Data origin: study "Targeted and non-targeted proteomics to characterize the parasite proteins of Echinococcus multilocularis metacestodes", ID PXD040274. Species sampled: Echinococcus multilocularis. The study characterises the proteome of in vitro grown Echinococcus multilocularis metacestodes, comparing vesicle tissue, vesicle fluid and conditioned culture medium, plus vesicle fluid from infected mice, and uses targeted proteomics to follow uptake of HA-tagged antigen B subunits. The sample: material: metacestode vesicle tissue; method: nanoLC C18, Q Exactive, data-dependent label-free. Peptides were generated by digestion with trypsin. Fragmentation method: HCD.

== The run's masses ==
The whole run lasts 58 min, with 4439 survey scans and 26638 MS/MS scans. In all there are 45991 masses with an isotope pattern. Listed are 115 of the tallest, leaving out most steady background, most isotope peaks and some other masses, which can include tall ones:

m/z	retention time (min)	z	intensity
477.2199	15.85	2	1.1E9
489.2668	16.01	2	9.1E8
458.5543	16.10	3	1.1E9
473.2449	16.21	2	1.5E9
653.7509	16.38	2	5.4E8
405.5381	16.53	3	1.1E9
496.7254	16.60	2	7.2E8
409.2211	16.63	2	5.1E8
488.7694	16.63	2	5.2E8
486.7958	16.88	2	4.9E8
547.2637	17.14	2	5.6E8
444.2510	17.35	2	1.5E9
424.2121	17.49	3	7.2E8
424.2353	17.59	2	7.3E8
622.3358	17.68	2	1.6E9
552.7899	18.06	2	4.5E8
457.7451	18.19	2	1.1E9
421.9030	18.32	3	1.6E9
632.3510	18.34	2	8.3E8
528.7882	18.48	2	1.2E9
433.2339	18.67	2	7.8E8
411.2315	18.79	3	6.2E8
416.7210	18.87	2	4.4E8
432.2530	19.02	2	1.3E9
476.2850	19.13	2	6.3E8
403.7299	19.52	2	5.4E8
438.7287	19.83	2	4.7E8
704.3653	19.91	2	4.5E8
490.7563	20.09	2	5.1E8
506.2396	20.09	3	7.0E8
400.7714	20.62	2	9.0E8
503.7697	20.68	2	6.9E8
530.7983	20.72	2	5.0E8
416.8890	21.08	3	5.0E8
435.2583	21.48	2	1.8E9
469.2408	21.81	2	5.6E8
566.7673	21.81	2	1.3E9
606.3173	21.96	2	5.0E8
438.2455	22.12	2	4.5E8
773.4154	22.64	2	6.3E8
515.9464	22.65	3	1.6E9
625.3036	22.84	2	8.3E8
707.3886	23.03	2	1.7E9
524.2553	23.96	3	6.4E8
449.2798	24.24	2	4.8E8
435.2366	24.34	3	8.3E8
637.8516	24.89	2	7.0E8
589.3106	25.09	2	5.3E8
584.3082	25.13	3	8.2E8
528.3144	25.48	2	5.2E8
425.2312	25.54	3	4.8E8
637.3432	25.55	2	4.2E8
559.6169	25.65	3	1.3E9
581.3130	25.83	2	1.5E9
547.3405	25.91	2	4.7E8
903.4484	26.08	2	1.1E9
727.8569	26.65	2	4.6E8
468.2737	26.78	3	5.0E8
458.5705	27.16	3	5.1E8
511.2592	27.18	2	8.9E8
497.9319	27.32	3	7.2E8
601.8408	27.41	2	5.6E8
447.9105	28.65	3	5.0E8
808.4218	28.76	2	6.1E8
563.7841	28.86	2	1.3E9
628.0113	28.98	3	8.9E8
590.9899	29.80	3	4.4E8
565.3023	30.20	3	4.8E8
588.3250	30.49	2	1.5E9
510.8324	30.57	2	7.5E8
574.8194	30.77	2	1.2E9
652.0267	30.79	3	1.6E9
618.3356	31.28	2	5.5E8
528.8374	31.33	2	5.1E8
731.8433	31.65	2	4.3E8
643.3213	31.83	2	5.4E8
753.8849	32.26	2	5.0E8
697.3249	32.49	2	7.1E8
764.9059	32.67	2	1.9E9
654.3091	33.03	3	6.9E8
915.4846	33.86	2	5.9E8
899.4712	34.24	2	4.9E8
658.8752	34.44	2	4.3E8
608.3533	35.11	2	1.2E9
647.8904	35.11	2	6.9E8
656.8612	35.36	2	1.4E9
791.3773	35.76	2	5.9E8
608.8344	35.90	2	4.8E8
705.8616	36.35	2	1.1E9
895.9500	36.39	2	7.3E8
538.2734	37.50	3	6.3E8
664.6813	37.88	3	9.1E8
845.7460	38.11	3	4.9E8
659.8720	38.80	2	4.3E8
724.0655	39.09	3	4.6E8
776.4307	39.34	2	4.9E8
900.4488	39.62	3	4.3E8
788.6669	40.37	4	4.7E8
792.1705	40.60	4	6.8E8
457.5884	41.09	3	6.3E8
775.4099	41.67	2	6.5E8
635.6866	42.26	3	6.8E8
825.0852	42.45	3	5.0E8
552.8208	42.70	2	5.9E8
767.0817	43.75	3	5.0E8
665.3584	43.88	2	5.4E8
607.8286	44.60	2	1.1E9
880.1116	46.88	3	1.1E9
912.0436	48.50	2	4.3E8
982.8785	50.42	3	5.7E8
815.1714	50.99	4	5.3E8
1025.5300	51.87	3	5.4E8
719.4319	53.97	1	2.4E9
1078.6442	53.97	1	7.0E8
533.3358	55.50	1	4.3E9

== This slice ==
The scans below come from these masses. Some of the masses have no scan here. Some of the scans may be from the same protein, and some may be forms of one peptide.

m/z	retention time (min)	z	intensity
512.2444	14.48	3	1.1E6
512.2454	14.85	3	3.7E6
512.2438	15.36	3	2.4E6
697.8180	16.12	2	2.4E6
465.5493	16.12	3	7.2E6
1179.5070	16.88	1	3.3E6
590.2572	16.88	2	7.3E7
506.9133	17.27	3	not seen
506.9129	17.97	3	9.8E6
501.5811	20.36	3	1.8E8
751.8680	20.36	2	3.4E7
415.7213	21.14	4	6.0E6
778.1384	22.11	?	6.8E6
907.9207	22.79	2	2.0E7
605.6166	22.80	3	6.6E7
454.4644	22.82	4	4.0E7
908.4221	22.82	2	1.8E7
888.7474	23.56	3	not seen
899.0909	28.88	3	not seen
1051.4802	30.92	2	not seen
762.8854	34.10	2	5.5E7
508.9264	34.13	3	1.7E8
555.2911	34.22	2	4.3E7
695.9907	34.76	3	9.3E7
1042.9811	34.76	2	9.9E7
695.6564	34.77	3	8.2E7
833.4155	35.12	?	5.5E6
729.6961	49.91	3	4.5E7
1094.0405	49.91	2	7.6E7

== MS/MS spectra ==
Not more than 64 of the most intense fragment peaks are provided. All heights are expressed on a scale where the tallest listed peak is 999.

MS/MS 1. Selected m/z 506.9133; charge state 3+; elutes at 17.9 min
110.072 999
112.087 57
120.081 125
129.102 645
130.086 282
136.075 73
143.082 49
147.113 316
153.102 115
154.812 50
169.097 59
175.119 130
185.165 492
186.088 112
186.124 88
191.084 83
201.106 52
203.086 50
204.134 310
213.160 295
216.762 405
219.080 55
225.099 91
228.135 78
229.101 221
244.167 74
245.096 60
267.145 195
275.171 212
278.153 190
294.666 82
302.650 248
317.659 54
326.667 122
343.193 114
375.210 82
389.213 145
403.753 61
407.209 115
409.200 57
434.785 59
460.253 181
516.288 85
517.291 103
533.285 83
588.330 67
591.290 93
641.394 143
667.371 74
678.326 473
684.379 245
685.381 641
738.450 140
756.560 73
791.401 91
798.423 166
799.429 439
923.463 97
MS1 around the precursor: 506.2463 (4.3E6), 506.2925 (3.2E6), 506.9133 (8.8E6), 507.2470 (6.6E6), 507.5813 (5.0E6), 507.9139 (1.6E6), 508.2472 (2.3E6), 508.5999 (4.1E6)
Labelled peaks:
Imm-H: 110.072
y1-H2O+: 129.102
y1-NH3+: 130.086
y1+: 147.113
y2-H2O+: 186.124
y2+: 204.134
b2+: 225.099
y3+: 275.171
y4+: 389.213
y5+: 460.253
y6+: 591.290
y7+: 678.326
y8+: 791.401
Likeliest peptide: HSKPMM(ox)LSMANAGK 50%; alternatively HSKPM(ox)MLSMANAGK 50%
Protein: Peptidyl-prolyl cis-trans isomerase (EmuJ_000920600, A0A068YAK8)

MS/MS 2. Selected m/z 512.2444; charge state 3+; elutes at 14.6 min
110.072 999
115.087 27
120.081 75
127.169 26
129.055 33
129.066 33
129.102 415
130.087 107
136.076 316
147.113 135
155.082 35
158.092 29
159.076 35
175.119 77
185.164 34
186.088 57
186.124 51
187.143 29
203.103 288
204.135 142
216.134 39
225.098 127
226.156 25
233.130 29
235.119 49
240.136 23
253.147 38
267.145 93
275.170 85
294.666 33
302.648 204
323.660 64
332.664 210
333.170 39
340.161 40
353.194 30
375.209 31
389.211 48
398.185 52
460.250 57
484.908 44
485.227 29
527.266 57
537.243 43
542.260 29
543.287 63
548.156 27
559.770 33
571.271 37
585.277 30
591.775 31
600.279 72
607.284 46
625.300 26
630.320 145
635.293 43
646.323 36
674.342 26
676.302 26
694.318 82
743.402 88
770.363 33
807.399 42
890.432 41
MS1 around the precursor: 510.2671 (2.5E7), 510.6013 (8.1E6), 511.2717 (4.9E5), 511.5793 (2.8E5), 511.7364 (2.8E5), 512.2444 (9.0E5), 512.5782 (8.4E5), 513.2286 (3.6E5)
Labelled peaks:
Imm-H: 110.072
y1-H2O+: 129.102
y1-NH3+: 130.087
y1+: 147.113
y2-H2O+: 186.124
y2+: 204.135
b2+: 225.098
y3+: 275.170
b3+: 353.194
y4+: 389.211
y5+: 460.250
y6-CH4SO+: 543.287
y11-CH4SO++: 559.770
y11++: 591.775
y6+: 607.284
y7-CH4SO+: 630.320
y7-H2O+: 676.302
y7+: 694.318
y8-CH4SO+: 743.402
y8+: 807.399
Likeliest peptide: HSKPM(ox)MLSM(ox)ANAGK 60%; alternatively HSKPMM(ox)LSM(ox)ANAGK 40%
Protein: Peptidyl-prolyl cis-trans isomerase (EmuJ_000920600, A0A068YAK8)

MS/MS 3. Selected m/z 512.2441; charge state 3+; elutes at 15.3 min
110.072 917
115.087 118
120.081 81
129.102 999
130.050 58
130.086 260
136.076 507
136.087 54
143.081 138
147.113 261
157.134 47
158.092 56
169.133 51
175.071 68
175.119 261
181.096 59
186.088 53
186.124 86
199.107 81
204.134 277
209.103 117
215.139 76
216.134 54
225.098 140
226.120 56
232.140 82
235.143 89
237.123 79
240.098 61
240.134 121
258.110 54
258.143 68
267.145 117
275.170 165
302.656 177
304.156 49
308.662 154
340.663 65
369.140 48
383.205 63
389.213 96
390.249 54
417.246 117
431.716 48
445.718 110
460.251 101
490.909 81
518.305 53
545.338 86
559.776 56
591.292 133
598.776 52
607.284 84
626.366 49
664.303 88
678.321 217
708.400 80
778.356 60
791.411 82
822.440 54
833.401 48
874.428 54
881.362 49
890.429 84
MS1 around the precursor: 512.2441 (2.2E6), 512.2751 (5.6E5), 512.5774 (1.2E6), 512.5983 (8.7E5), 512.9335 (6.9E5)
Labelled peaks:
Imm-H: 110.072
y1-H2O+: 129.102
y1-NH3+: 130.086
y1+: 147.113
y2-H2O+: 186.124
y2+: 204.134
b2+: 225.098
y3-NH3+: 258.143
y3+: 275.170
y4+: 389.213
y5+: 460.251
precursor-CH4SO+++: 490.909
y6+: 591.292
y7+: 678.321
y8+: 791.411
Likeliest peptide: HSKPM(ox)M(ox)LSMANAGK 99%
Protein: Peptidyl-prolyl cis-trans isomerase (EmuJ_000920600, A0A068YAK8)

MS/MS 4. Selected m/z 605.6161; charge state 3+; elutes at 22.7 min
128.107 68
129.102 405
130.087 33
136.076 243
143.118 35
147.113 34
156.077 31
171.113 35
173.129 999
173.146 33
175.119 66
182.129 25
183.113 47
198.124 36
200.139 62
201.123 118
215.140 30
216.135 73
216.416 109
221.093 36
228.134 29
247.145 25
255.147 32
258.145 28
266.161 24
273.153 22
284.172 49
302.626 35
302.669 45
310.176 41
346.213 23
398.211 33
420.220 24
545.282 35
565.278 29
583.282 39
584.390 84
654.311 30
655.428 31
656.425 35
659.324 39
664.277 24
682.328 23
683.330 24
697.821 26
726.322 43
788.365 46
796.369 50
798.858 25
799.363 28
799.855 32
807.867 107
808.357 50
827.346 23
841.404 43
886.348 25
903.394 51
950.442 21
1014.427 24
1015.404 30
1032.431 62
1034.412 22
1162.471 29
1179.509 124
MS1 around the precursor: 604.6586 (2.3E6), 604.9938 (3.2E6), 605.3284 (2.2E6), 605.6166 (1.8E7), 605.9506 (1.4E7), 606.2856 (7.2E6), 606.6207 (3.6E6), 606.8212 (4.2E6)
Labelled peaks:
y1-H2O+: 129.102
y1-NH3+: 130.087
Imm-Y: 136.076
y1+: 147.113
a2+: 173.129
b2-H2O+: 183.113
internal SK-H2O: 198.124
b2+: 201.123
internal SK: 216.135
internal YG: 221.093
internal GSK-H2O: 255.147
y2-H2O+: 266.161
internal GSK: 273.153
y2+: 284.172
y3+: 398.211
y4+: 545.282
y10++: 654.311
y5+: 659.324
y11++: 697.821
y12++: 726.322
y6+: 788.365
y13-H2O++: 798.858
y13-H2O++ 13C: 799.363
y13++: 807.867
y7+: 903.394
y8-H2O+: 1014.427
y8-NH3+: 1015.404
y8+: 1032.431
y9-NH3+: 1162.471
y9+: 1179.509
Likeliest peptide: SIYGSKFEDENFNHK 99%
Protein: Peptidyl-prolyl cis-trans isomerase (EmuJ_000920600, A0A068YAK8)

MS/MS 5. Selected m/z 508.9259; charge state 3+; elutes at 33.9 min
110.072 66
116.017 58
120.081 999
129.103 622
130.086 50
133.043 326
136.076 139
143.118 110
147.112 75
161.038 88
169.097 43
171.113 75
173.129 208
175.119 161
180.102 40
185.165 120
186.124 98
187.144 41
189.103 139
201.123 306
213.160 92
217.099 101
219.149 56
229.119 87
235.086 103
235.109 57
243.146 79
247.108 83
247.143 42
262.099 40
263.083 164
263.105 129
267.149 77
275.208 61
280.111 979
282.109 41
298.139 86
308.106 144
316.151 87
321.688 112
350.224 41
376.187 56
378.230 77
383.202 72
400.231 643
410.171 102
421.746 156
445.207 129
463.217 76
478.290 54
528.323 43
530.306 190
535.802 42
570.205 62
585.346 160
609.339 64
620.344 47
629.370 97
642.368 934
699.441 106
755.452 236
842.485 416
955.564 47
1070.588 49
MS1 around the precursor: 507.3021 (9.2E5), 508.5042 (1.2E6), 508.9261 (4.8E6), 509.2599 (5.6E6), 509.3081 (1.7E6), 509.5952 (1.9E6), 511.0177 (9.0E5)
Labelled peaks:
Imm-F: 120.081
a1+: 133.043
internal IG-CO: 143.118
internal PA: 169.097
internal IG: 171.113
internal IS-CO: 173.129
y1+: 175.119
internal GK: 186.124
internal IS: 201.123
internal DI: 229.119
internal FD-CO: 235.109
internal GGK: 243.146
internal FD: 263.105
a2+: 280.111
internal DIS-H2O: 298.139
b2+: 308.106
internal DIS: 316.151
y7++: 321.688
internal FDI: 376.187
y8++: 378.230
y4-NH3+: 383.202
y4+: 400.231
internal FFD: 410.171
y9++: 421.746
internal FDIS: 463.217
y10++: 478.290
y5+: 528.323
y11++: 535.802
b4+: 570.205
y6+: 585.346
y12++: 609.339
y7+: 642.368
y8+: 755.452
y9+: 842.485
y10+: 955.564
y11+: 1070.588
Likeliest peptide: C(cam)FFDISIGGKPAGR 99%
Protein: Peptidyl-prolyl cis-trans isomerase (EmuJ_000920600, A0A068YAK8)

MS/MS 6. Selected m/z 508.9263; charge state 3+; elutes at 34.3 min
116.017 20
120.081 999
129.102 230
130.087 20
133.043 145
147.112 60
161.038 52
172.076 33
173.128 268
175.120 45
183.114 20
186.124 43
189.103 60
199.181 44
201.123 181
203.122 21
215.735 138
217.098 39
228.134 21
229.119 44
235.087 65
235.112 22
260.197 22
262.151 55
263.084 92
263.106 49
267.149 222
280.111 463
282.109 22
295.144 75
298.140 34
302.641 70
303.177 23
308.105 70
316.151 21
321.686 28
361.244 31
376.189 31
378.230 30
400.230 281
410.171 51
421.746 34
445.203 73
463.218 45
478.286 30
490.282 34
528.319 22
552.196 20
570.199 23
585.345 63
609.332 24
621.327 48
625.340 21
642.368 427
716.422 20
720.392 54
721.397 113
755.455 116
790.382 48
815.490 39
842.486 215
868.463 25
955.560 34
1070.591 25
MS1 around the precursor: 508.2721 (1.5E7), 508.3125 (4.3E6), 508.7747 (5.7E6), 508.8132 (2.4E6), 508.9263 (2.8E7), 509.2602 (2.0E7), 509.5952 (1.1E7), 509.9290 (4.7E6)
Same precursor as scan 5 and at about the same time. The peaks in common include scan 5's y8+, y8++, y9+, y9++, y10+, y10++, y11+ and y12++.
Labelled peaks:
Imm-F: 120.081
a1+: 133.043
internal IS-CO: 173.128
y1+: 175.120
internal IS-H2O: 183.114
internal GK: 186.124
internal IS: 201.123
internal IGG: 228.134
internal DI: 229.119
a2+: 280.111
internal DIS-H2O: 298.140
y3+: 303.177
b2+: 308.105
internal DIS: 316.151
y7++: 321.686
y8++: 378.230
y4+: 400.230
internal FFD: 410.171
y9++: 421.746
internal FDIS: 463.218
y10++: 478.286
y5+: 528.319
b4-H2O+: 552.196
b4+: 570.199
y6+: 585.345
y12++: 609.332
y7-NH3+: 625.340
y7+: 642.368
y8+: 755.455
y9+: 842.486
y10+: 955.560
y11+: 1070.591
Likeliest peptide: C(cam)FFDISIGGKPAGR 99%
Protein: Peptidyl-prolyl cis-trans isomerase (EmuJ_000920600, A0A068YAK8)
Apparently also in the isolation window: FFVMETLK (2+, m/z 507.77): y1+ 147.112, y2+ 260.197, b2+ 295.144, y3+ 361.244, y4+ 490.282, y5+ 621.327, y6+ 720.392

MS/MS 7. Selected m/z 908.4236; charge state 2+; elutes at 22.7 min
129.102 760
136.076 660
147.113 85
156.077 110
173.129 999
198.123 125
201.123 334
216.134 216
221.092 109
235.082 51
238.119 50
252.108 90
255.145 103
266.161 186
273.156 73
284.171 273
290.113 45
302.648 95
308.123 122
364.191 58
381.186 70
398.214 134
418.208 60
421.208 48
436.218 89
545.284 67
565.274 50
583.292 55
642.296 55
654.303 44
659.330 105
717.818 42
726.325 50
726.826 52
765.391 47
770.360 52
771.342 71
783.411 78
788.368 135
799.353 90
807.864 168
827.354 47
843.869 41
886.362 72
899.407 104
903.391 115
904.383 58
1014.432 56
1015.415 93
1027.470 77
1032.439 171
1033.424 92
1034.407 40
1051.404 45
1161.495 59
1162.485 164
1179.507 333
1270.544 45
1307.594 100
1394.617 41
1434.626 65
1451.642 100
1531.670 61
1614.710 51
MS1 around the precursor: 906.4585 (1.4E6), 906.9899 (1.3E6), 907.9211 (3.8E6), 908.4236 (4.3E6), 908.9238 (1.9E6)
Labelled peaks:
y1-H2O+: 129.102
Imm-Y: 136.076
y1+: 147.113
a2+: 173.129
internal SK-H2O: 198.123
b2+: 201.123
internal SK: 216.134
internal YG: 221.092
internal NH: 252.108
internal GSK-H2O: 255.145
y2-H2O+: 266.161
internal GSK: 273.156
y2+: 284.171
internal YGS-H2O: 290.113
internal YGS: 308.123
b3+: 364.191
y3-NH3+: 381.186
y3+: 398.214
b4+: 421.208
internal YGSK: 436.218
y4+: 545.284
y5-NH3+: 642.296
y10++: 654.303
y5+: 659.330
y12-NH3++: 717.818
y12++: 726.325
y12++ 13C: 726.826
b7-H2O+: 765.391
y6-H2O+: 770.360
y6-NH3+: 771.342
b7+: 783.411
y6+: 788.368
y13-NH3++: 799.353
y13++: 807.864
y7-NH3+: 886.362
precursor-NH3++: 899.407
y7+: 903.391
y8-H2O+: 1014.432
y8-NH3+: 1015.415
b9+: 1027.470
y8+: 1032.439
y9-H2O+: 1161.495
y9-NH3+: 1162.485
y9+: 1179.507
b11+: 1270.544
y10+: 1307.594
y11+: 1394.617
y12-NH3+: 1434.626
y12+: 1451.642
b13+: 1531.670
y13+: 1614.710
Likeliest peptide: SIYGSKFEDENFNHK isolated at M+1 99%
Protein: Peptidyl-prolyl cis-trans isomerase (EmuJ_000920600, A0A068YAK8)

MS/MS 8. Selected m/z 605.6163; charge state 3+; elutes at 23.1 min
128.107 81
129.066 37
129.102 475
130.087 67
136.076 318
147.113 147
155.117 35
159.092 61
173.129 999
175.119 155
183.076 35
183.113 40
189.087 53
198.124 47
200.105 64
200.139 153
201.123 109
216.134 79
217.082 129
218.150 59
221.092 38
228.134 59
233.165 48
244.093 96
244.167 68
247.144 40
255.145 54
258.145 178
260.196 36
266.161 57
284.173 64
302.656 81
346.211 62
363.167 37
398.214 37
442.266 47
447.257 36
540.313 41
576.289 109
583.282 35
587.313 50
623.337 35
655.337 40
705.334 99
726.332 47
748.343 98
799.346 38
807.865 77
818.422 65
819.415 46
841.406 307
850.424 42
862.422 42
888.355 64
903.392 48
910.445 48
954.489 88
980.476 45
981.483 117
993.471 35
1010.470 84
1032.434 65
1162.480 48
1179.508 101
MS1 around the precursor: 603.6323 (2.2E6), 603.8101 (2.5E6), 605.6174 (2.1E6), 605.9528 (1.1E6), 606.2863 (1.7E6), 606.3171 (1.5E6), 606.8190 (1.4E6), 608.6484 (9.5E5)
Same precursor as scan 4 and at about the same time. Shared peaks include scan 4's y1+, y2+, y3+, y7+, y8+, y9+, y12++ and y13++.
Labelled peaks:
y1-H2O+: 129.102
y1-NH3+: 130.087
Imm-Y: 136.076
y1+: 147.113
a2+: 173.129
b2-H2O+: 183.113
b2+: 201.123
y2-H2O+: 266.161
y2+: 284.173
y3+: 398.214
y12++: 726.332
y13-NH3++: 799.346
y13++: 807.865
y7+: 903.392
y8+: 1032.434
y9-NH3+: 1162.480
y9+: 1179.508
Likeliest peptide: SIYGSKFEDENFNHK 99%
Protein: Peptidyl-prolyl cis-trans isomerase (EmuJ_000920600, A0A068YAK8)
Apparently also in the isolation window: SGLIGEDAGPAPK (2+, m/z 606.32): y2+ 244.167, b3+ 258.145, y6+ 540.313, y7+ 655.337, y9+ 841.406, y10+ 954.489

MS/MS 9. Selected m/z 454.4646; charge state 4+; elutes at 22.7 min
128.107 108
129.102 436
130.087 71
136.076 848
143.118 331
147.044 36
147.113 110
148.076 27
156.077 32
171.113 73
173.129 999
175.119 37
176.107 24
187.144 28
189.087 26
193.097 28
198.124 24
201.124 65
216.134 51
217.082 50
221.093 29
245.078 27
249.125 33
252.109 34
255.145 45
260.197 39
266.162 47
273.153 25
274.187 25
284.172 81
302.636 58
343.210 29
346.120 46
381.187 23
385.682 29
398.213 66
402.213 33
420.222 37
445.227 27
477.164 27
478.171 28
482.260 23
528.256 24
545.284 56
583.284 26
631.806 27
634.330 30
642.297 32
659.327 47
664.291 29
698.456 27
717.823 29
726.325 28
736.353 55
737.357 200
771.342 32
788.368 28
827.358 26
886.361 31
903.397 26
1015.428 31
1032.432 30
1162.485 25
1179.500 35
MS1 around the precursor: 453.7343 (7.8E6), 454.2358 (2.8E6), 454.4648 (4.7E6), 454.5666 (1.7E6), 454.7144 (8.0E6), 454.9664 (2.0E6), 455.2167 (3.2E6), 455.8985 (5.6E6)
Same neutral mass as scan 8, at another charge and at about the same time. Recurring here: that scan's b2+, y1+, y2+, y3+, y7+, y8+, y9+ and y12++.
Labelled peaks:
y1-H2O+: 129.102
y1-NH3+: 130.087
Imm-Y: 136.076
y1+: 147.113
a2+: 173.129
internal YG-CO: 193.097
internal SK-H2O: 198.124
b2+: 201.124
internal SK: 216.134
internal ED-CO: 217.082
internal YG: 221.093
internal ED: 245.078
internal NH: 252.109
y2-H2O+: 266.162
y2+: 284.172
y3-NH3+: 381.187
y6-H2O++: 385.682
y3+: 398.213
internal GSKF: 420.222
y4-NH3+: 528.256
y4+: 545.284
y5-NH3+: 642.297
y5+: 659.327
y12-NH3++: 717.823
y12++: 726.325
y6-NH3+: 771.342
y6+: 788.368
y7-NH3+: 886.361
y7+: 903.397
y8+: 1032.432
y9-NH3+: 1162.485
y9+: 1179.500
Likeliest peptide: SIYGSKFEDENFNHK 99%
Protein: Peptidyl-prolyl cis-trans isomerase (EmuJ_000920600, A0A068YAK8)

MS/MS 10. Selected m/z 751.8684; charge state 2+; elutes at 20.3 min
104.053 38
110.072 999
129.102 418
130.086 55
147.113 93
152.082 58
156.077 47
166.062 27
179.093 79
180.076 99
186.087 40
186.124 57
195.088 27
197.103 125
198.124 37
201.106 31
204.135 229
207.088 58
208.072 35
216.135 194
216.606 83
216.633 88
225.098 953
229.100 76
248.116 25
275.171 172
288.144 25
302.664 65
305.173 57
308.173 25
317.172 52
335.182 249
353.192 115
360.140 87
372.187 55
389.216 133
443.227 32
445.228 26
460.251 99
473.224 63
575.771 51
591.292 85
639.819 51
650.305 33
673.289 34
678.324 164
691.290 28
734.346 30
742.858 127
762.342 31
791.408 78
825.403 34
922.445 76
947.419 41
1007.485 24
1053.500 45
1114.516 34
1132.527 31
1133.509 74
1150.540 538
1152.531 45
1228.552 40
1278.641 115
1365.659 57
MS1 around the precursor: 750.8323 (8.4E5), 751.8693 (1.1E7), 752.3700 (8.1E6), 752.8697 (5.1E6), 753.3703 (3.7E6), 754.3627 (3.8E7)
Compared with scan 3, this peptide measures about 31.99 Da lighter. Recurring here: that scan's y1+, y2+, y3+, y4+, y5+, y6+, y7+ and y8+.
Labelled peaks:
Imm-M: 104.053
Imm-H: 110.072
y1-H2O+: 129.102
y1-NH3+: 130.086
y1+: 147.113
internal AN: 186.087
y2-H2O+: 186.124
a2+: 197.103
internal SK-H2O: 198.124
internal PM-CO: 201.106
y2+: 204.135
b2-H2O+: 207.088
internal SK: 216.135
b2+: 225.098
internal PM: 229.100
y3+: 275.171
b3-H2O+: 335.182
b3+: 353.192
internal PMM: 360.140
y4-NH3+: 372.187
y4+: 389.216
y5-NH3+: 443.227
y5+: 460.251
internal PMML: 473.224
y11++: 575.771
y6+: 591.292
y12++: 639.819
b12++: 650.305
y7+: 678.324
precursor-H2O++: 742.858
y8+: 791.408
b7+: 825.403
y9+: 922.445
y10+: 1053.500
b10+: 1114.516
y11-H2O+: 1132.527
y11-NH3+: 1133.509
y11+: 1150.540
b11+: 1228.552
y12+: 1278.641
y13+: 1365.659
Likeliest peptide: HSKPMMLSMANAGK 99%
Protein: Peptidyl-prolyl cis-trans isomerase (EmuJ_000920600, A0A068YAK8)

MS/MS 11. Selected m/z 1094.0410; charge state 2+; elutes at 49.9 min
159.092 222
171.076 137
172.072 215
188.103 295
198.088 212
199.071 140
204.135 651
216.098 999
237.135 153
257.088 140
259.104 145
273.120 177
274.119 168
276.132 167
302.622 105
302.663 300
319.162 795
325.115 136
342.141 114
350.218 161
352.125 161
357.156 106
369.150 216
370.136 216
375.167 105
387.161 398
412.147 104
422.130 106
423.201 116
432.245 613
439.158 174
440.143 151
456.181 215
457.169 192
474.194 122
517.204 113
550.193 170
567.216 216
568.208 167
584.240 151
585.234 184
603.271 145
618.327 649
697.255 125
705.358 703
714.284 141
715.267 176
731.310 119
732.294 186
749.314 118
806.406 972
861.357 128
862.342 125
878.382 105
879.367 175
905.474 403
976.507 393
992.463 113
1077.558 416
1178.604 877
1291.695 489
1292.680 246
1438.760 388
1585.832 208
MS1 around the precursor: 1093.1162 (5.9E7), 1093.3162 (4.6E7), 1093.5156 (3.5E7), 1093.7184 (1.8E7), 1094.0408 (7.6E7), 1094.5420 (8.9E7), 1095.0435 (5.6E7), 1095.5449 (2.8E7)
Labelled peaks:
Imm-W: 159.092
internal NG: 172.072
a2+: 188.103
b2-H2O+: 198.088
b2-NH3+: 199.071
y2+: 204.135
b2+: 216.098
internal NGS: 259.104
internal TNG: 273.120
internal SW: 274.119
internal QF: 276.132
y3+: 319.162
internal TSW-H2O: 357.156
b4-H2O+: 369.150
b4-NH3+: 370.136
internal TSW: 375.167
b4+: 387.161
internal QFF: 423.201
y4+: 432.245
b5-H2O+: 456.181
b5-NH3+: 457.169
b5+: 474.194
b6-H2O+: 584.240
y5+: 618.327
y6+: 705.358
b7-H2O+: 731.310
b7-NH3+: 732.294
y7+: 806.406
b8-H2O+: 878.382
b8-NH3+: 879.367
y8+: 905.474
y9+: 976.507
y10+: 1077.558
y11+: 1178.604
y12+: 1291.695
y13+: 1438.760
y14+: 1585.832
Likeliest peptide: NTNGSQFFITTAVTSWLDGK 98%
Protein: Peptidyl-prolyl cis-trans isomerase (EmuJ_000920600, A0A068YAK8)

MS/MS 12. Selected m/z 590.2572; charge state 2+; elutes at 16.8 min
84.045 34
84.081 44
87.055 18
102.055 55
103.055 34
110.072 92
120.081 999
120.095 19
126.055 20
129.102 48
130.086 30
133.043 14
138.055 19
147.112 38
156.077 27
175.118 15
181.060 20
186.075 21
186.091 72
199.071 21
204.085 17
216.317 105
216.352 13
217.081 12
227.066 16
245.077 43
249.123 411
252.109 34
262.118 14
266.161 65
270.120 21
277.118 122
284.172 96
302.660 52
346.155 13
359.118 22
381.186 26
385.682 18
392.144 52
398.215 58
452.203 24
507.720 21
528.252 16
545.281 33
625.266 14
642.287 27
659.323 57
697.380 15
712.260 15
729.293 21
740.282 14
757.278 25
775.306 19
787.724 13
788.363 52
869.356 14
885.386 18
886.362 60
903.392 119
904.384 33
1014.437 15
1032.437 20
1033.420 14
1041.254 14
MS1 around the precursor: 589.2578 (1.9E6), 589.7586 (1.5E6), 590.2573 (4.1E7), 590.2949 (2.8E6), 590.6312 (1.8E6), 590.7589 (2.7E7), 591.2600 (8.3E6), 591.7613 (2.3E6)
Against scan 4, this peptide measures about 635.33 Da lighter. Shared peaks include that scan's y1+, y2+, y3+, y4+, y5+, y6+, y7+ and y8+.
Labelled peaks:
Imm-E-H2O: 84.045
Imm-K-NH3: 84.081
Imm-N: 87.055
Imm-E: 102.055
Imm-H: 110.072
Imm-F: 120.081
y1-H2O+: 129.102
y1-NH3+: 130.086
y1+: 147.112
internal ED-CO: 217.081
internal ED-H2O: 227.066
internal ED: 245.077
a2+: 249.123
internal NH: 252.109
internal NF: 262.118
y2-H2O+: 266.161
b2+: 277.118
y2+: 284.172
internal DEN: 359.118
y3-NH3+: 381.186
y6-H2O++: 385.682
b3+: 392.144
y3+: 398.215
y7++: 452.203
y8-H2O++: 507.720
y4-NH3+: 528.252
y4+: 545.281
y5-NH3+: 642.287
y5+: 659.323
y6+: 788.363
y7-H2O+: 885.386
y7-NH3+: 886.362
y7+: 903.392
y8-H2O+: 1014.437
y8+: 1032.437
Likeliest peptide: FEDENFNHK 99%
Protein: Peptidyl-prolyl cis-trans isomerase (EmuJ_000920600, A0A068YAK8)

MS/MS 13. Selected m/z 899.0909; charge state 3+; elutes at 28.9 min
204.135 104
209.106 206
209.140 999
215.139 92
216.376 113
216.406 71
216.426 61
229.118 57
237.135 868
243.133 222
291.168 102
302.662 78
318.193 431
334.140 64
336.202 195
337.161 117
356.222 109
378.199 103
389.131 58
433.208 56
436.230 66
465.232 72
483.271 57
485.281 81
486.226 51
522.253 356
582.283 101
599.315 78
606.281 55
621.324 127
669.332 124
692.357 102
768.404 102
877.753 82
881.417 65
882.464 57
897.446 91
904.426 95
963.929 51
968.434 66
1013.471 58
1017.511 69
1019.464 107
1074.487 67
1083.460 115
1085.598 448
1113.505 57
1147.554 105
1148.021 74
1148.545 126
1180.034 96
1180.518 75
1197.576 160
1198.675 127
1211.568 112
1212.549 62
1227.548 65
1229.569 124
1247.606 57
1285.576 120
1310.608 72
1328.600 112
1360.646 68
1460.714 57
Labelled peaks:
y2+: 204.135
a2+: 209.140
internal EV: 229.118
b2+: 237.135
y3+: 291.168
b3-H2O+: 318.193
internal FGE: 334.140
b3+: 336.202
y4+: 378.199
internal SGED: 389.131
internal VFGE: 433.208
y5+: 465.232
b4+: 483.271
y6+: 522.253
y12++: 606.281
y7+: 621.324
b6+: 669.332
y8+: 692.357
b7+: 768.404
b8+: 897.446
y19++: 963.929
y10+: 968.434
y20++: 1013.471
y11-CH4SO+: 1019.464
y11+: 1083.460
y12-CH4SO+: 1147.554
y23++: 1180.034
y24-CH4SO++: 1197.576
y12+: 1211.568
y24++: 1229.569
b12+: 1285.576
y13+: 1310.608
y15-CH4SO+: 1460.714
Likeliest peptide: HVVFGEVESGEDVVKDM(ox)EAVGSSSGK isolated at M+1 99%
Protein: Peptidyl-prolyl cis-trans isomerase (EmuJ_000920600, A0A068YAK8)

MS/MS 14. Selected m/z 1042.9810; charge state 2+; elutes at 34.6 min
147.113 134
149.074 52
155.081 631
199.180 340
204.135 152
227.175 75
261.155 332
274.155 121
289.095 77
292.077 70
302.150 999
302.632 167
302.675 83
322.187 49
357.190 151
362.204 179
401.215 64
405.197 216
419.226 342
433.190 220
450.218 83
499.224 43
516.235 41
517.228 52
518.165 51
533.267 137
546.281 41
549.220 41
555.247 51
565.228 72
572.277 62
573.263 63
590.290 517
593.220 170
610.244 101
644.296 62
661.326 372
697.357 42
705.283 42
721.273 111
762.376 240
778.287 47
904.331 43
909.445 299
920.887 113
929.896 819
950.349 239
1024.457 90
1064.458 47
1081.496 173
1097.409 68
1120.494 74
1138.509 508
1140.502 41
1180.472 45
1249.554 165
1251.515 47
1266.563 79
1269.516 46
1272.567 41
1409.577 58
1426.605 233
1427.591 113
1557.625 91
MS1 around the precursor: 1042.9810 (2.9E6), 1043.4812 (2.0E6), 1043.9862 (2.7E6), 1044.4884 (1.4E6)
Labelled peaks:
y1+: 147.113
internal PG: 155.081
a2+: 199.180
y2+: 204.135
b2+: 227.175
y3+: 261.155
internal C(cam)Q: 289.095
internal MC(cam): 292.077
internal PGF: 302.150
y4+: 362.204
y5-H2O+: 401.215
y5+: 419.226
internal PGFM: 433.190
y6-NH3+: 516.235
y6+: 533.267
y7-H2O+: 572.277
y7-NH3+: 573.263
y7+: 590.290
internal PGFMC(cam): 593.220
y8-NH3+: 644.296
y8+: 661.326
y15-NH3++: 705.283
y9+: 762.376
y10+: 909.445
y19-H2O++: 920.887
y19++: 929.896
y11+: 1024.457
y12-NH3+: 1064.458
y12+: 1081.496
y13-H2O+: 1120.494
y13+: 1138.509
y14-NH3+: 1249.554
y14+: 1266.563
y15-NH3+: 1409.577
y15+: 1426.605
y16+: 1557.625
Likeliest peptide: IIPGFMC(cam)QGGDFTAGNGTGGK 99%
Protein: Peptidyl-prolyl cis-trans isomerase (EmuJ_000920600, A0A068YAK8)

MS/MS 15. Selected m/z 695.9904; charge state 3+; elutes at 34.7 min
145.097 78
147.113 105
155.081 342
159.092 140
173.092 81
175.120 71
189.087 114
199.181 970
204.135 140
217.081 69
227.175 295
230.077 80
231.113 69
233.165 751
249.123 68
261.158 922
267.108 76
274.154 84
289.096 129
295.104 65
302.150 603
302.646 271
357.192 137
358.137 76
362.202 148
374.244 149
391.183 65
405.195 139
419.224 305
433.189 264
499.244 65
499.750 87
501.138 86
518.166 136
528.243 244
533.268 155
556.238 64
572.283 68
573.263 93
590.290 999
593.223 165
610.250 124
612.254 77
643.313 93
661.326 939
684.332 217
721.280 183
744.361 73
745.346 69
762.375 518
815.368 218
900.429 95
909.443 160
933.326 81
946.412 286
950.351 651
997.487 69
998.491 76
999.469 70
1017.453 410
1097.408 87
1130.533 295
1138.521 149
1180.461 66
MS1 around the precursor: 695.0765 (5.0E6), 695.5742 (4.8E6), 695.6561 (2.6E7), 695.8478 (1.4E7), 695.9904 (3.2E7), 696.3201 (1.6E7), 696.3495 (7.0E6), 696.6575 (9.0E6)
Labelled peaks:
y1+: 147.113
internal PG: 155.081
y4-NH3++: 173.092
a2+: 199.181
y2+: 204.135
b2+: 227.175
internal GGD: 230.077
internal FT-H2O: 231.113
internal FT: 249.123
y3+: 261.158
internal C(cam)Q: 289.096
internal PGF: 302.150
internal QGGD: 358.137
y4+: 362.202
y5+: 419.224
internal PGFM: 433.189
y6+: 533.268
y7-H2O+: 572.283
y7-NH3+: 573.263
y7+: 590.290
internal PGFMC(cam): 593.223
y8-H2O+: 643.313
y8+: 661.326
internal PGFMC(cam)Q: 721.280
y9-H2O+: 744.361
y9-NH3+: 745.346
y9+: 762.375
y10+: 909.443
y13+: 1138.521
Likeliest peptide: IIPGFMC(cam)QGGDFTAGNGTGGK isolated at M+1 99%
Protein: Peptidyl-prolyl cis-trans isomerase (EmuJ_000920600, A0A068YAK8)

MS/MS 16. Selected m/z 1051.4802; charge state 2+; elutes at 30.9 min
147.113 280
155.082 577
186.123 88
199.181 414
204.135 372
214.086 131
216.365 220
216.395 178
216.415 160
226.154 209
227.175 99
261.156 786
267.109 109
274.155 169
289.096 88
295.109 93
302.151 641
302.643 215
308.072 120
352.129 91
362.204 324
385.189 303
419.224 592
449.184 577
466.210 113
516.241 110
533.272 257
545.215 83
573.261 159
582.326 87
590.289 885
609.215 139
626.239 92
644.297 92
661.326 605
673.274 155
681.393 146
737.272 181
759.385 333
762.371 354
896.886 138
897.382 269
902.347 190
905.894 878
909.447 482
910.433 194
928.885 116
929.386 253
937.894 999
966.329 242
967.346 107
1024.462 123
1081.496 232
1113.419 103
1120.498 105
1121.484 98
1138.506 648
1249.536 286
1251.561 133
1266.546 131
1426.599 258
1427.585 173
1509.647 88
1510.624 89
Labelled peaks:
y1+: 147.113
internal PG: 155.082
y2-H2O+: 186.123
a2+: 199.181
y2+: 204.135
b2+: 227.175
y3+: 261.156
internal C(cam)Q: 289.096
internal FM(ox): 295.109
internal PGF: 302.151
internal M(ox)C(cam): 308.072
y4+: 362.204
y5+: 419.224
internal PGFM(ox): 449.184
y6-NH3+: 516.241
y6+: 533.272
y7-NH3+: 573.261
y7+: 590.289
internal PGFM(ox)C(cam): 609.215
y8-NH3+: 644.297
y8+: 661.326
internal PGFM(ox)C(cam)Q: 737.272
y9+: 762.371
y19-CH4SO++: 905.894
y10+: 909.447
y19-H2O++: 928.885
y19-NH3++: 929.386
y19++: 937.894
y11+: 1024.462
y12+: 1081.496
y13-H2O+: 1120.498
y13-NH3+: 1121.484
y13+: 1138.506
y14-NH3+: 1249.536
y15+: 1426.599
y16-CH4SO+: 1509.647
Likeliest peptide: IIPGFM(ox)C(cam)QGGDFTAGNGTGGK isolated at M+1 99%
Protein: Peptidyl-prolyl cis-trans isomerase (EmuJ_000920600, A0A068YAK8)

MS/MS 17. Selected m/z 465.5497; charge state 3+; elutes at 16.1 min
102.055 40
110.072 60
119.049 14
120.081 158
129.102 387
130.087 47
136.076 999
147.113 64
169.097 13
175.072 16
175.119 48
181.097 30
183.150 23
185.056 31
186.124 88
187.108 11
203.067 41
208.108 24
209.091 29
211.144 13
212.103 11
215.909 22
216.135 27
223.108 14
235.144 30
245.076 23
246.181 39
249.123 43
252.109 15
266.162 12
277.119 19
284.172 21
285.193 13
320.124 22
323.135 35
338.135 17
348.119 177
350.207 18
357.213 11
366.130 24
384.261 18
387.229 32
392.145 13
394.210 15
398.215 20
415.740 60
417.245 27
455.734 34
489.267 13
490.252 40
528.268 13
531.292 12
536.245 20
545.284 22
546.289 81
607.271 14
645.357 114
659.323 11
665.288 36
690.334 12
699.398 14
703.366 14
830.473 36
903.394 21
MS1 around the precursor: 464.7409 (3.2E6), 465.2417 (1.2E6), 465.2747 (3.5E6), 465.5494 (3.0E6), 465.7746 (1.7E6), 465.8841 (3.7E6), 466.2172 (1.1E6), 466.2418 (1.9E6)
Against scan 12, the neutral mass is about 215.13 Da heavier. Recurring here: that scan's y1+, y2+, y3+, y4+, y5+ and y7+. Moved by the same mass: scan 12's b3+ to 607.271 (b5+ here).
Labelled peaks:
Imm-E: 102.055
Imm-H: 110.072
Imm-F: 120.081
y1-H2O+: 129.102
y1-NH3+: 130.087
y1+: 147.113
b2+: 216.135
y2-H2O+: 266.162
y2+: 284.172
y3+: 398.215
y4+: 545.284
b5+: 607.271
y5+: 659.323
y7+: 903.394
Likeliest peptide: SKFEDENFNHK 90%
Protein: Peptidyl-prolyl cis-trans isomerase (EmuJ_000920600, A0A068YAK8)

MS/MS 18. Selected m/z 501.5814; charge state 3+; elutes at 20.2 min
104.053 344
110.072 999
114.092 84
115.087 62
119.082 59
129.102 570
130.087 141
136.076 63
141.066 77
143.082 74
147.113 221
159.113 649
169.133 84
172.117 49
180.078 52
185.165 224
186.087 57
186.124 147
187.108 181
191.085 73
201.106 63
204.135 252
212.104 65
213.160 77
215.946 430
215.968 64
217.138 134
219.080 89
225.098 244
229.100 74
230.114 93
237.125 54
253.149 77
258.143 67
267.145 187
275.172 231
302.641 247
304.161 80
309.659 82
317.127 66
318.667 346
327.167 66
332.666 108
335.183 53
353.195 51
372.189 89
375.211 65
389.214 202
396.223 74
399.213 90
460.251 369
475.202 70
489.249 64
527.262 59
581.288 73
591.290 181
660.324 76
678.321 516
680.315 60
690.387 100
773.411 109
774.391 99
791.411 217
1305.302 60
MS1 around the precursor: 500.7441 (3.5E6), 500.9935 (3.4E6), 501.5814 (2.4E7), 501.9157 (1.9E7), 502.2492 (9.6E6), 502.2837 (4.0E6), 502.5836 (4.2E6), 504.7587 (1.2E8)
The same neutral mass as scan 10, at another charge and at about the same time. Recurring here: scan 10's y1+, y2+, y3+, y4+, y5+, y6+, y7+ and y8+.
Labelled peaks:
Imm-M: 104.053
Imm-H: 110.072
y1-H2O+: 129.102
y1-NH3+: 130.087
y1+: 147.113
internal AN: 186.087
y2-H2O+: 186.124
y2-NH3+: 187.108
internal SM-CO: 191.085
internal PM-CO: 201.106
y2+: 204.135
internal SM: 219.080
b2+: 225.098
internal PM: 229.100
y3-NH3+: 258.143
y3+: 275.172
internal MAN: 317.127
b3-H2O+: 335.183
b3+: 353.195
y4-NH3+: 372.189
y4+: 389.214
y5+: 460.251
b5+: 581.288
y6+: 591.290
y7+: 678.321
y8+: 791.411
Likeliest peptide: HSKPMMLSMANAGK 99%
Protein: Peptidyl-prolyl cis-trans isomerase (EmuJ_000920600, A0A068YAK8)

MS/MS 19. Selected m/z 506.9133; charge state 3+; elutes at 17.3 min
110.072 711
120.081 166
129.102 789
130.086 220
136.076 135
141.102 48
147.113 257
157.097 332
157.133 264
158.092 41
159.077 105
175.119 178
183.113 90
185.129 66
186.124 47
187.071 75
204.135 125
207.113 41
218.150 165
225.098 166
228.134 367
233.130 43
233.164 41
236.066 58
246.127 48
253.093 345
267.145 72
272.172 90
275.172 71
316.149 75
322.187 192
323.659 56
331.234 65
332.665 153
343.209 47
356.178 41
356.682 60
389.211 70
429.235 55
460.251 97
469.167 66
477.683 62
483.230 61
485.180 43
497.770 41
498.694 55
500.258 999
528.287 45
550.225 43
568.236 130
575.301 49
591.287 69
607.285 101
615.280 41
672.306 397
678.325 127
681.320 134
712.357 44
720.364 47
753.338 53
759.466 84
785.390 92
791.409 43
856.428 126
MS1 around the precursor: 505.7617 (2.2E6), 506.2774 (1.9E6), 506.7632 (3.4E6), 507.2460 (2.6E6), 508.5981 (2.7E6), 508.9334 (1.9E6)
Compared with scan 3, the neutral mass is about 15.99 Da lighter. The peaks in common include scan 3's y1+, y2+, y3+, y4+, y5+, y6+, y7+ and y8+.
Labelled peaks:
Imm-H: 110.072
y1-H2O+: 129.102
y1-NH3+: 130.086
y1+: 147.113
y2-H2O+: 186.124
y2+: 204.135
b2+: 225.098
y3+: 275.172
y4+: 389.211
y5+: 460.251
y6+: 591.287
y7+: 678.325
y8+: 791.409
Likeliest peptide: HSKPMM(ox)LSMANAGK 50%; alternatively HSKPM(ox)MLSMANAGK 45%
Protein: Peptidyl-prolyl cis-trans isomerase (EmuJ_000920600, A0A068YAK8)

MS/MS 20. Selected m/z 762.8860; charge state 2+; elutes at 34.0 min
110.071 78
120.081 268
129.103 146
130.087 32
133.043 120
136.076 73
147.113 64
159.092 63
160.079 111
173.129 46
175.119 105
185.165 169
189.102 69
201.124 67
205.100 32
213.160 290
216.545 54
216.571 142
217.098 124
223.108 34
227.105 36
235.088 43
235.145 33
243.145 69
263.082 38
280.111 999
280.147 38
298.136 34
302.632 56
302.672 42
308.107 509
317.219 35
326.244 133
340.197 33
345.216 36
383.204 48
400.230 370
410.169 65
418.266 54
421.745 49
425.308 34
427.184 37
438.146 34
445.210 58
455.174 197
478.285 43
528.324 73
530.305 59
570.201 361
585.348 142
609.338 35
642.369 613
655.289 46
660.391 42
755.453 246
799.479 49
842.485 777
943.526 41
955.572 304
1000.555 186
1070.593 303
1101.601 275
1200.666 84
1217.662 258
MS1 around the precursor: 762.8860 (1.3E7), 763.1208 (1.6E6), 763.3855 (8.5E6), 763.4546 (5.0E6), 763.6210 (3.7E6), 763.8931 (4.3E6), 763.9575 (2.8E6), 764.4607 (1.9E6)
Same neutral mass as scan 6, in a different charge state and at about the same time. Recurring here: that scan's y7+, y8+, y9+, y9++, y10+, y10++, y11+ and y12++.
Labelled peaks:
Imm-F: 120.081
a1+: 133.043
internal IS-CO: 173.129
y1+: 175.119
internal IS: 201.124
internal GGK: 243.145
a2+: 280.111
b2+: 308.107
internal GGKP: 340.197
y4-NH3+: 383.204
y4+: 400.230
internal FFD: 410.169
y9++: 421.745
a3+: 427.184
b3+: 455.174
y10++: 478.285
y5+: 528.324
b4+: 570.201
y6+: 585.348
y12++: 609.338
y7+: 642.369
y8+: 755.453
y9+: 842.485
y10+: 955.572
y11+: 1070.593
y12+: 1217.662
Likeliest peptide: C(cam)FFDISIGGKPAGR 99%
Protein: Peptidyl-prolyl cis-trans isomerase (EmuJ_000920600, A0A068YAK8)
Apparently also in the isolation window: VILVTGGSGLVGQGIR (2+, m/z 763.46): b2+ 213.160, b3+ 326.244, y5+ 530.305, y8+ 799.479, y10+ 943.526, y11+ 1000.555, y12+ 1101.601, y13+ 1200.666

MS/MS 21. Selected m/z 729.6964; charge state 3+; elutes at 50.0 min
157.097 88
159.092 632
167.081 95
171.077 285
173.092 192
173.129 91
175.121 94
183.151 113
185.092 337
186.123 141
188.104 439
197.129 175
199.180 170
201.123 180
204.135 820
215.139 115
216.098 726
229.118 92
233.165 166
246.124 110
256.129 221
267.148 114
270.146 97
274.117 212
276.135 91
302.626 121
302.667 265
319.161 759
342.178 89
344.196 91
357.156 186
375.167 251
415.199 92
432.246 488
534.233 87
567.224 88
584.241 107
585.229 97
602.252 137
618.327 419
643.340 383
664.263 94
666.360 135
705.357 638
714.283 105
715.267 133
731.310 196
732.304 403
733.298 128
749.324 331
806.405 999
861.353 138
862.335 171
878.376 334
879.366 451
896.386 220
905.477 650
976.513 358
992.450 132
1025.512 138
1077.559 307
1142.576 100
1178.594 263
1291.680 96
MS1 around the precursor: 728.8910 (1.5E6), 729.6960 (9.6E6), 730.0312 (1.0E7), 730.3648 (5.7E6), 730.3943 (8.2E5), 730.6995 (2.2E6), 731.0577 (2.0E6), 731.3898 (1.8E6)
Same neutral mass as scan 11, at another charge and at about the same time. Shared peaks include that scan's y5+, y6+, y7+, y8+, y9+, y10+, y11+ and y12+.
Labelled peaks:
Imm-W: 159.092
internal TA: 173.092
internal VT-CO: 173.129
y2-H2O+: 186.123
a2+: 188.104
internal IT-H2O: 197.129
internal VT: 201.123
y2+: 204.135
internal IT: 215.139
b2+: 216.098
internal LD: 229.118
internal SW-CO: 246.124
internal SW: 274.117
internal QF: 276.135
y3+: 319.161
internal TSW-H2O: 357.156
internal TSW: 375.167
internal WLD: 415.199
y4+: 432.246
b6-H2O+: 584.241
b6-NH3+: 585.229
b6+: 602.252
y5+: 618.327
y6+: 705.357
b7-H2O+: 731.310
b7-NH3+: 732.304
b7+: 749.324
y7+: 806.405
b8-H2O+: 878.376
b8-NH3+: 879.366
b8+: 896.386
y8+: 905.477
y9+: 976.513
b9-NH3+: 992.450
y10+: 1077.559
y11+: 1178.594
y12+: 1291.680
Likeliest peptide: NTNGSQFFITTAVTSWLDGK 99%
Protein: Peptidyl-prolyl cis-trans isomerase (EmuJ_000920600, A0A068YAK8)

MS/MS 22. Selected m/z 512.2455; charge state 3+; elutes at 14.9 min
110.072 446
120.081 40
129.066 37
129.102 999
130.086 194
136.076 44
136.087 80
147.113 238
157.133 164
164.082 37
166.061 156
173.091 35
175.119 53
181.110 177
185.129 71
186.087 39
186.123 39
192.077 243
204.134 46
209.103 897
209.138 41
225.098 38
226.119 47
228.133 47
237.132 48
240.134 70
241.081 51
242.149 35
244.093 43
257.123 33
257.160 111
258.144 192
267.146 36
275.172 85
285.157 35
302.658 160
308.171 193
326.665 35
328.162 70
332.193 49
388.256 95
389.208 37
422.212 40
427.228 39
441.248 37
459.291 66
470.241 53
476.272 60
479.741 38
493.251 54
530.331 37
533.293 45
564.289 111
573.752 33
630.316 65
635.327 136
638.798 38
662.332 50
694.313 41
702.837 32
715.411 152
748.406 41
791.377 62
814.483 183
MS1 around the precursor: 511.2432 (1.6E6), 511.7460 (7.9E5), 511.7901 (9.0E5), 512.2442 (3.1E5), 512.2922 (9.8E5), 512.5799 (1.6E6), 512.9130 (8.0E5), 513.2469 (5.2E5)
Labelled peaks:
Imm-H: 110.072
y1-H2O+: 129.102
y1-NH3+: 130.086
y1+: 147.113
y2-H2O+: 186.123
y2+: 204.134
b2+: 225.098
y3-H2O+: 257.160
y3-NH3+: 258.144
y3+: 275.172
y7-CH4SO+: 630.316
y7+: 694.313
Likeliest peptide: HSKPMM(ox)LSM(ox)ANAGK 45%; alternatively HSKPM(ox)MLSM(ox)ANAGK 40%; alternatively other 15%
Protein: Peptidyl-prolyl cis-trans isomerase (EmuJ_000920600, A0A068YAK8)

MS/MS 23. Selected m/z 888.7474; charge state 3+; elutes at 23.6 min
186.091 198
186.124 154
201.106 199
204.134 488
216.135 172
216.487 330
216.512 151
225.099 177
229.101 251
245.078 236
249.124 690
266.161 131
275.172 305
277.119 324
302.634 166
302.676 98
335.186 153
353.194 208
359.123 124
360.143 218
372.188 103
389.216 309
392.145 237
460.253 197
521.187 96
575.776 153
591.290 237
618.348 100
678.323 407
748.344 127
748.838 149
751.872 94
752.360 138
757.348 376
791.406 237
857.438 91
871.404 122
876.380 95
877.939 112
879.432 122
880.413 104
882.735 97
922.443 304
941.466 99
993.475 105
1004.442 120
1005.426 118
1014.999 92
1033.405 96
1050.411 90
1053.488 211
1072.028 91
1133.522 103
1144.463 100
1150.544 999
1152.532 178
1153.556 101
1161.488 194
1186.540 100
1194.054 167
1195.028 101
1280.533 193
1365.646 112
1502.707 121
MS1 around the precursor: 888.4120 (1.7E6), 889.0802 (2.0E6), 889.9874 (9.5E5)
Labelled peaks:
y2-H2O+: 186.124
internal PM-CO: 201.106
y2+: 204.134
internal SK: 216.135
internal HS: 225.099
internal PM: 229.101
internal ED: 245.078
a2+: 249.124
internal HK: 266.161
y3+: 275.172
b2+: 277.119
internal KHS: 353.194
internal PMM: 360.143
y4-NH3+: 372.188
y4+: 389.216
b3+: 392.145
y5+: 460.253
b4+: 521.187
y11++: 575.776
y6+: 591.290
y7+: 678.323
b12-H2O++: 748.344
b12-NH3++: 748.838
y14++: 751.872
b12++: 757.348
y8+: 791.406
b14++: 871.404
precursor-NH3+++: 882.735
y9+: 922.443
y17++: 941.466
y18++: 1014.999
b8+: 1033.405
y10+: 1053.488
y19++: 1072.028
y11-NH3+: 1133.522
b9-NH3+: 1144.463
y11+: 1150.544
b9+: 1161.488
y21++: 1194.054
b20++: 1195.028
b10-H2O+: 1280.533
y14+: 1502.707
Likeliest peptide: FEDENFNHKHSKPMMLSMANAGK isolated at M+1 99%
Protein: Peptidyl-prolyl cis-trans isomerase (EmuJ_000920600, A0A068YAK8)

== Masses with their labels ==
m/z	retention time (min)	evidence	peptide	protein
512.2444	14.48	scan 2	HSKPM(ox)MLSM(ox)ANAGK (site uncertain)	Peptidyl-prolyl cis-trans isomerase (A0A068YAK8)
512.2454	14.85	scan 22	HSKPMM(ox)LSM(ox)ANAGK (site uncertain)	Peptidyl-prolyl cis-trans isomerase (A0A068YAK8)
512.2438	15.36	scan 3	HSKPM(ox)M(ox)LSMANAGK	Peptidyl-prolyl cis-trans isomerase (A0A068YAK8)
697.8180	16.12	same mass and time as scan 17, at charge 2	SKFEDENFNHK	Peptidyl-prolyl cis-trans isomerase (A0A068YAK8)
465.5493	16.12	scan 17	SKFEDENFNHK	Peptidyl-prolyl cis-trans isomerase (A0A068YAK8)
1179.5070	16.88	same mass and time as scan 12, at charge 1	FEDENFNHK	Peptidyl-prolyl cis-trans isomerase (A0A068YAK8)
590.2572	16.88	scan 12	FEDENFNHK	Peptidyl-prolyl cis-trans isomerase (A0A068YAK8)
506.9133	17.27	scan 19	HSKPMM(ox)LSMANAGK (site uncertain)	Peptidyl-prolyl cis-trans isomerase (A0A068YAK8)
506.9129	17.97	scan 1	HSKPMM(ox)LSMANAGK (site uncertain)	Peptidyl-prolyl cis-trans isomerase (A0A068YAK8)
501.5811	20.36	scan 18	HSKPMMLSMANAGK	Peptidyl-prolyl cis-trans isomerase (A0A068YAK8)
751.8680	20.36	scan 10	HSKPMMLSMANAGK	Peptidyl-prolyl cis-trans isomerase (A0A068YAK8)
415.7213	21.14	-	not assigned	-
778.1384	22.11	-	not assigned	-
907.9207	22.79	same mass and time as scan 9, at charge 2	SIYGSKFEDENFNHK	Peptidyl-prolyl cis-trans isomerase (A0A068YAK8)
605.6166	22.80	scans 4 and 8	SIYGSKFEDENFNHK	Peptidyl-prolyl cis-trans isomerase (A0A068YAK8)
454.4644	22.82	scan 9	SIYGSKFEDENFNHK	Peptidyl-prolyl cis-trans isomerase (A0A068YAK8)
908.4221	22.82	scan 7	SIYGSKFEDENFNHK isolated at M+1	Peptidyl-prolyl cis-trans isomerase (A0A068YAK8)
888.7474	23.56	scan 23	FEDENFNHKHSKPMMLSMANAGK isolated at M+1	Peptidyl-prolyl cis-trans isomerase (A0A068YAK8)
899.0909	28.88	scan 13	HVVFGEVESGEDVVKDM(ox)EAVGSSSGK isolated at M+1	Peptidyl-prolyl cis-trans isomerase (A0A068YAK8)
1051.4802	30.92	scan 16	IIPGFM(ox)C(cam)QGGDFTAGNGTGGK isolated at M+1	Peptidyl-prolyl cis-trans isomerase (A0A068YAK8)
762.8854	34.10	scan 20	C(cam)FFDISIGGKPAGR	Peptidyl-prolyl cis-trans isomerase (A0A068YAK8)
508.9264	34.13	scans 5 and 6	C(cam)FFDISIGGKPAGR	Peptidyl-prolyl cis-trans isomerase (A0A068YAK8)
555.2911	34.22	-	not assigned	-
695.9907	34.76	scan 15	IIPGFMC(cam)QGGDFTAGNGTGGK isolated at M+1	Peptidyl-prolyl cis-trans isomerase (A0A068YAK8)
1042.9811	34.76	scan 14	IIPGFMC(cam)QGGDFTAGNGTGGK	Peptidyl-prolyl cis-trans isomerase (A0A068YAK8)
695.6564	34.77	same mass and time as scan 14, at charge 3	IIPGFMC(cam)QGGDFTAGNGTGGK	Peptidyl-prolyl cis-trans isomerase (A0A068YAK8)
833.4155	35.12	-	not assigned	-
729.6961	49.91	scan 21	NTNGSQFFITTAVTSWLDGK	Peptidyl-prolyl cis-trans isomerase (A0A068YAK8)
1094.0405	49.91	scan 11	NTNGSQFFITTAVTSWLDGK	Peptidyl-prolyl cis-trans isomerase (A0A068YAK8)

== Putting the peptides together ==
- Scans 1, 2, 3, 4, 5, 6, 7, 8, 9, 10, 11, 12, 13, 14, 15, 16, 17, 18, 19, 20, 21, 22 and 23: 9 peptides of Peptidyl-prolyl cis-trans isomerase (EmuJ_000920600, A0A068YAK8). These scans cover residues 5-18 and 53-148 of its 161 residues.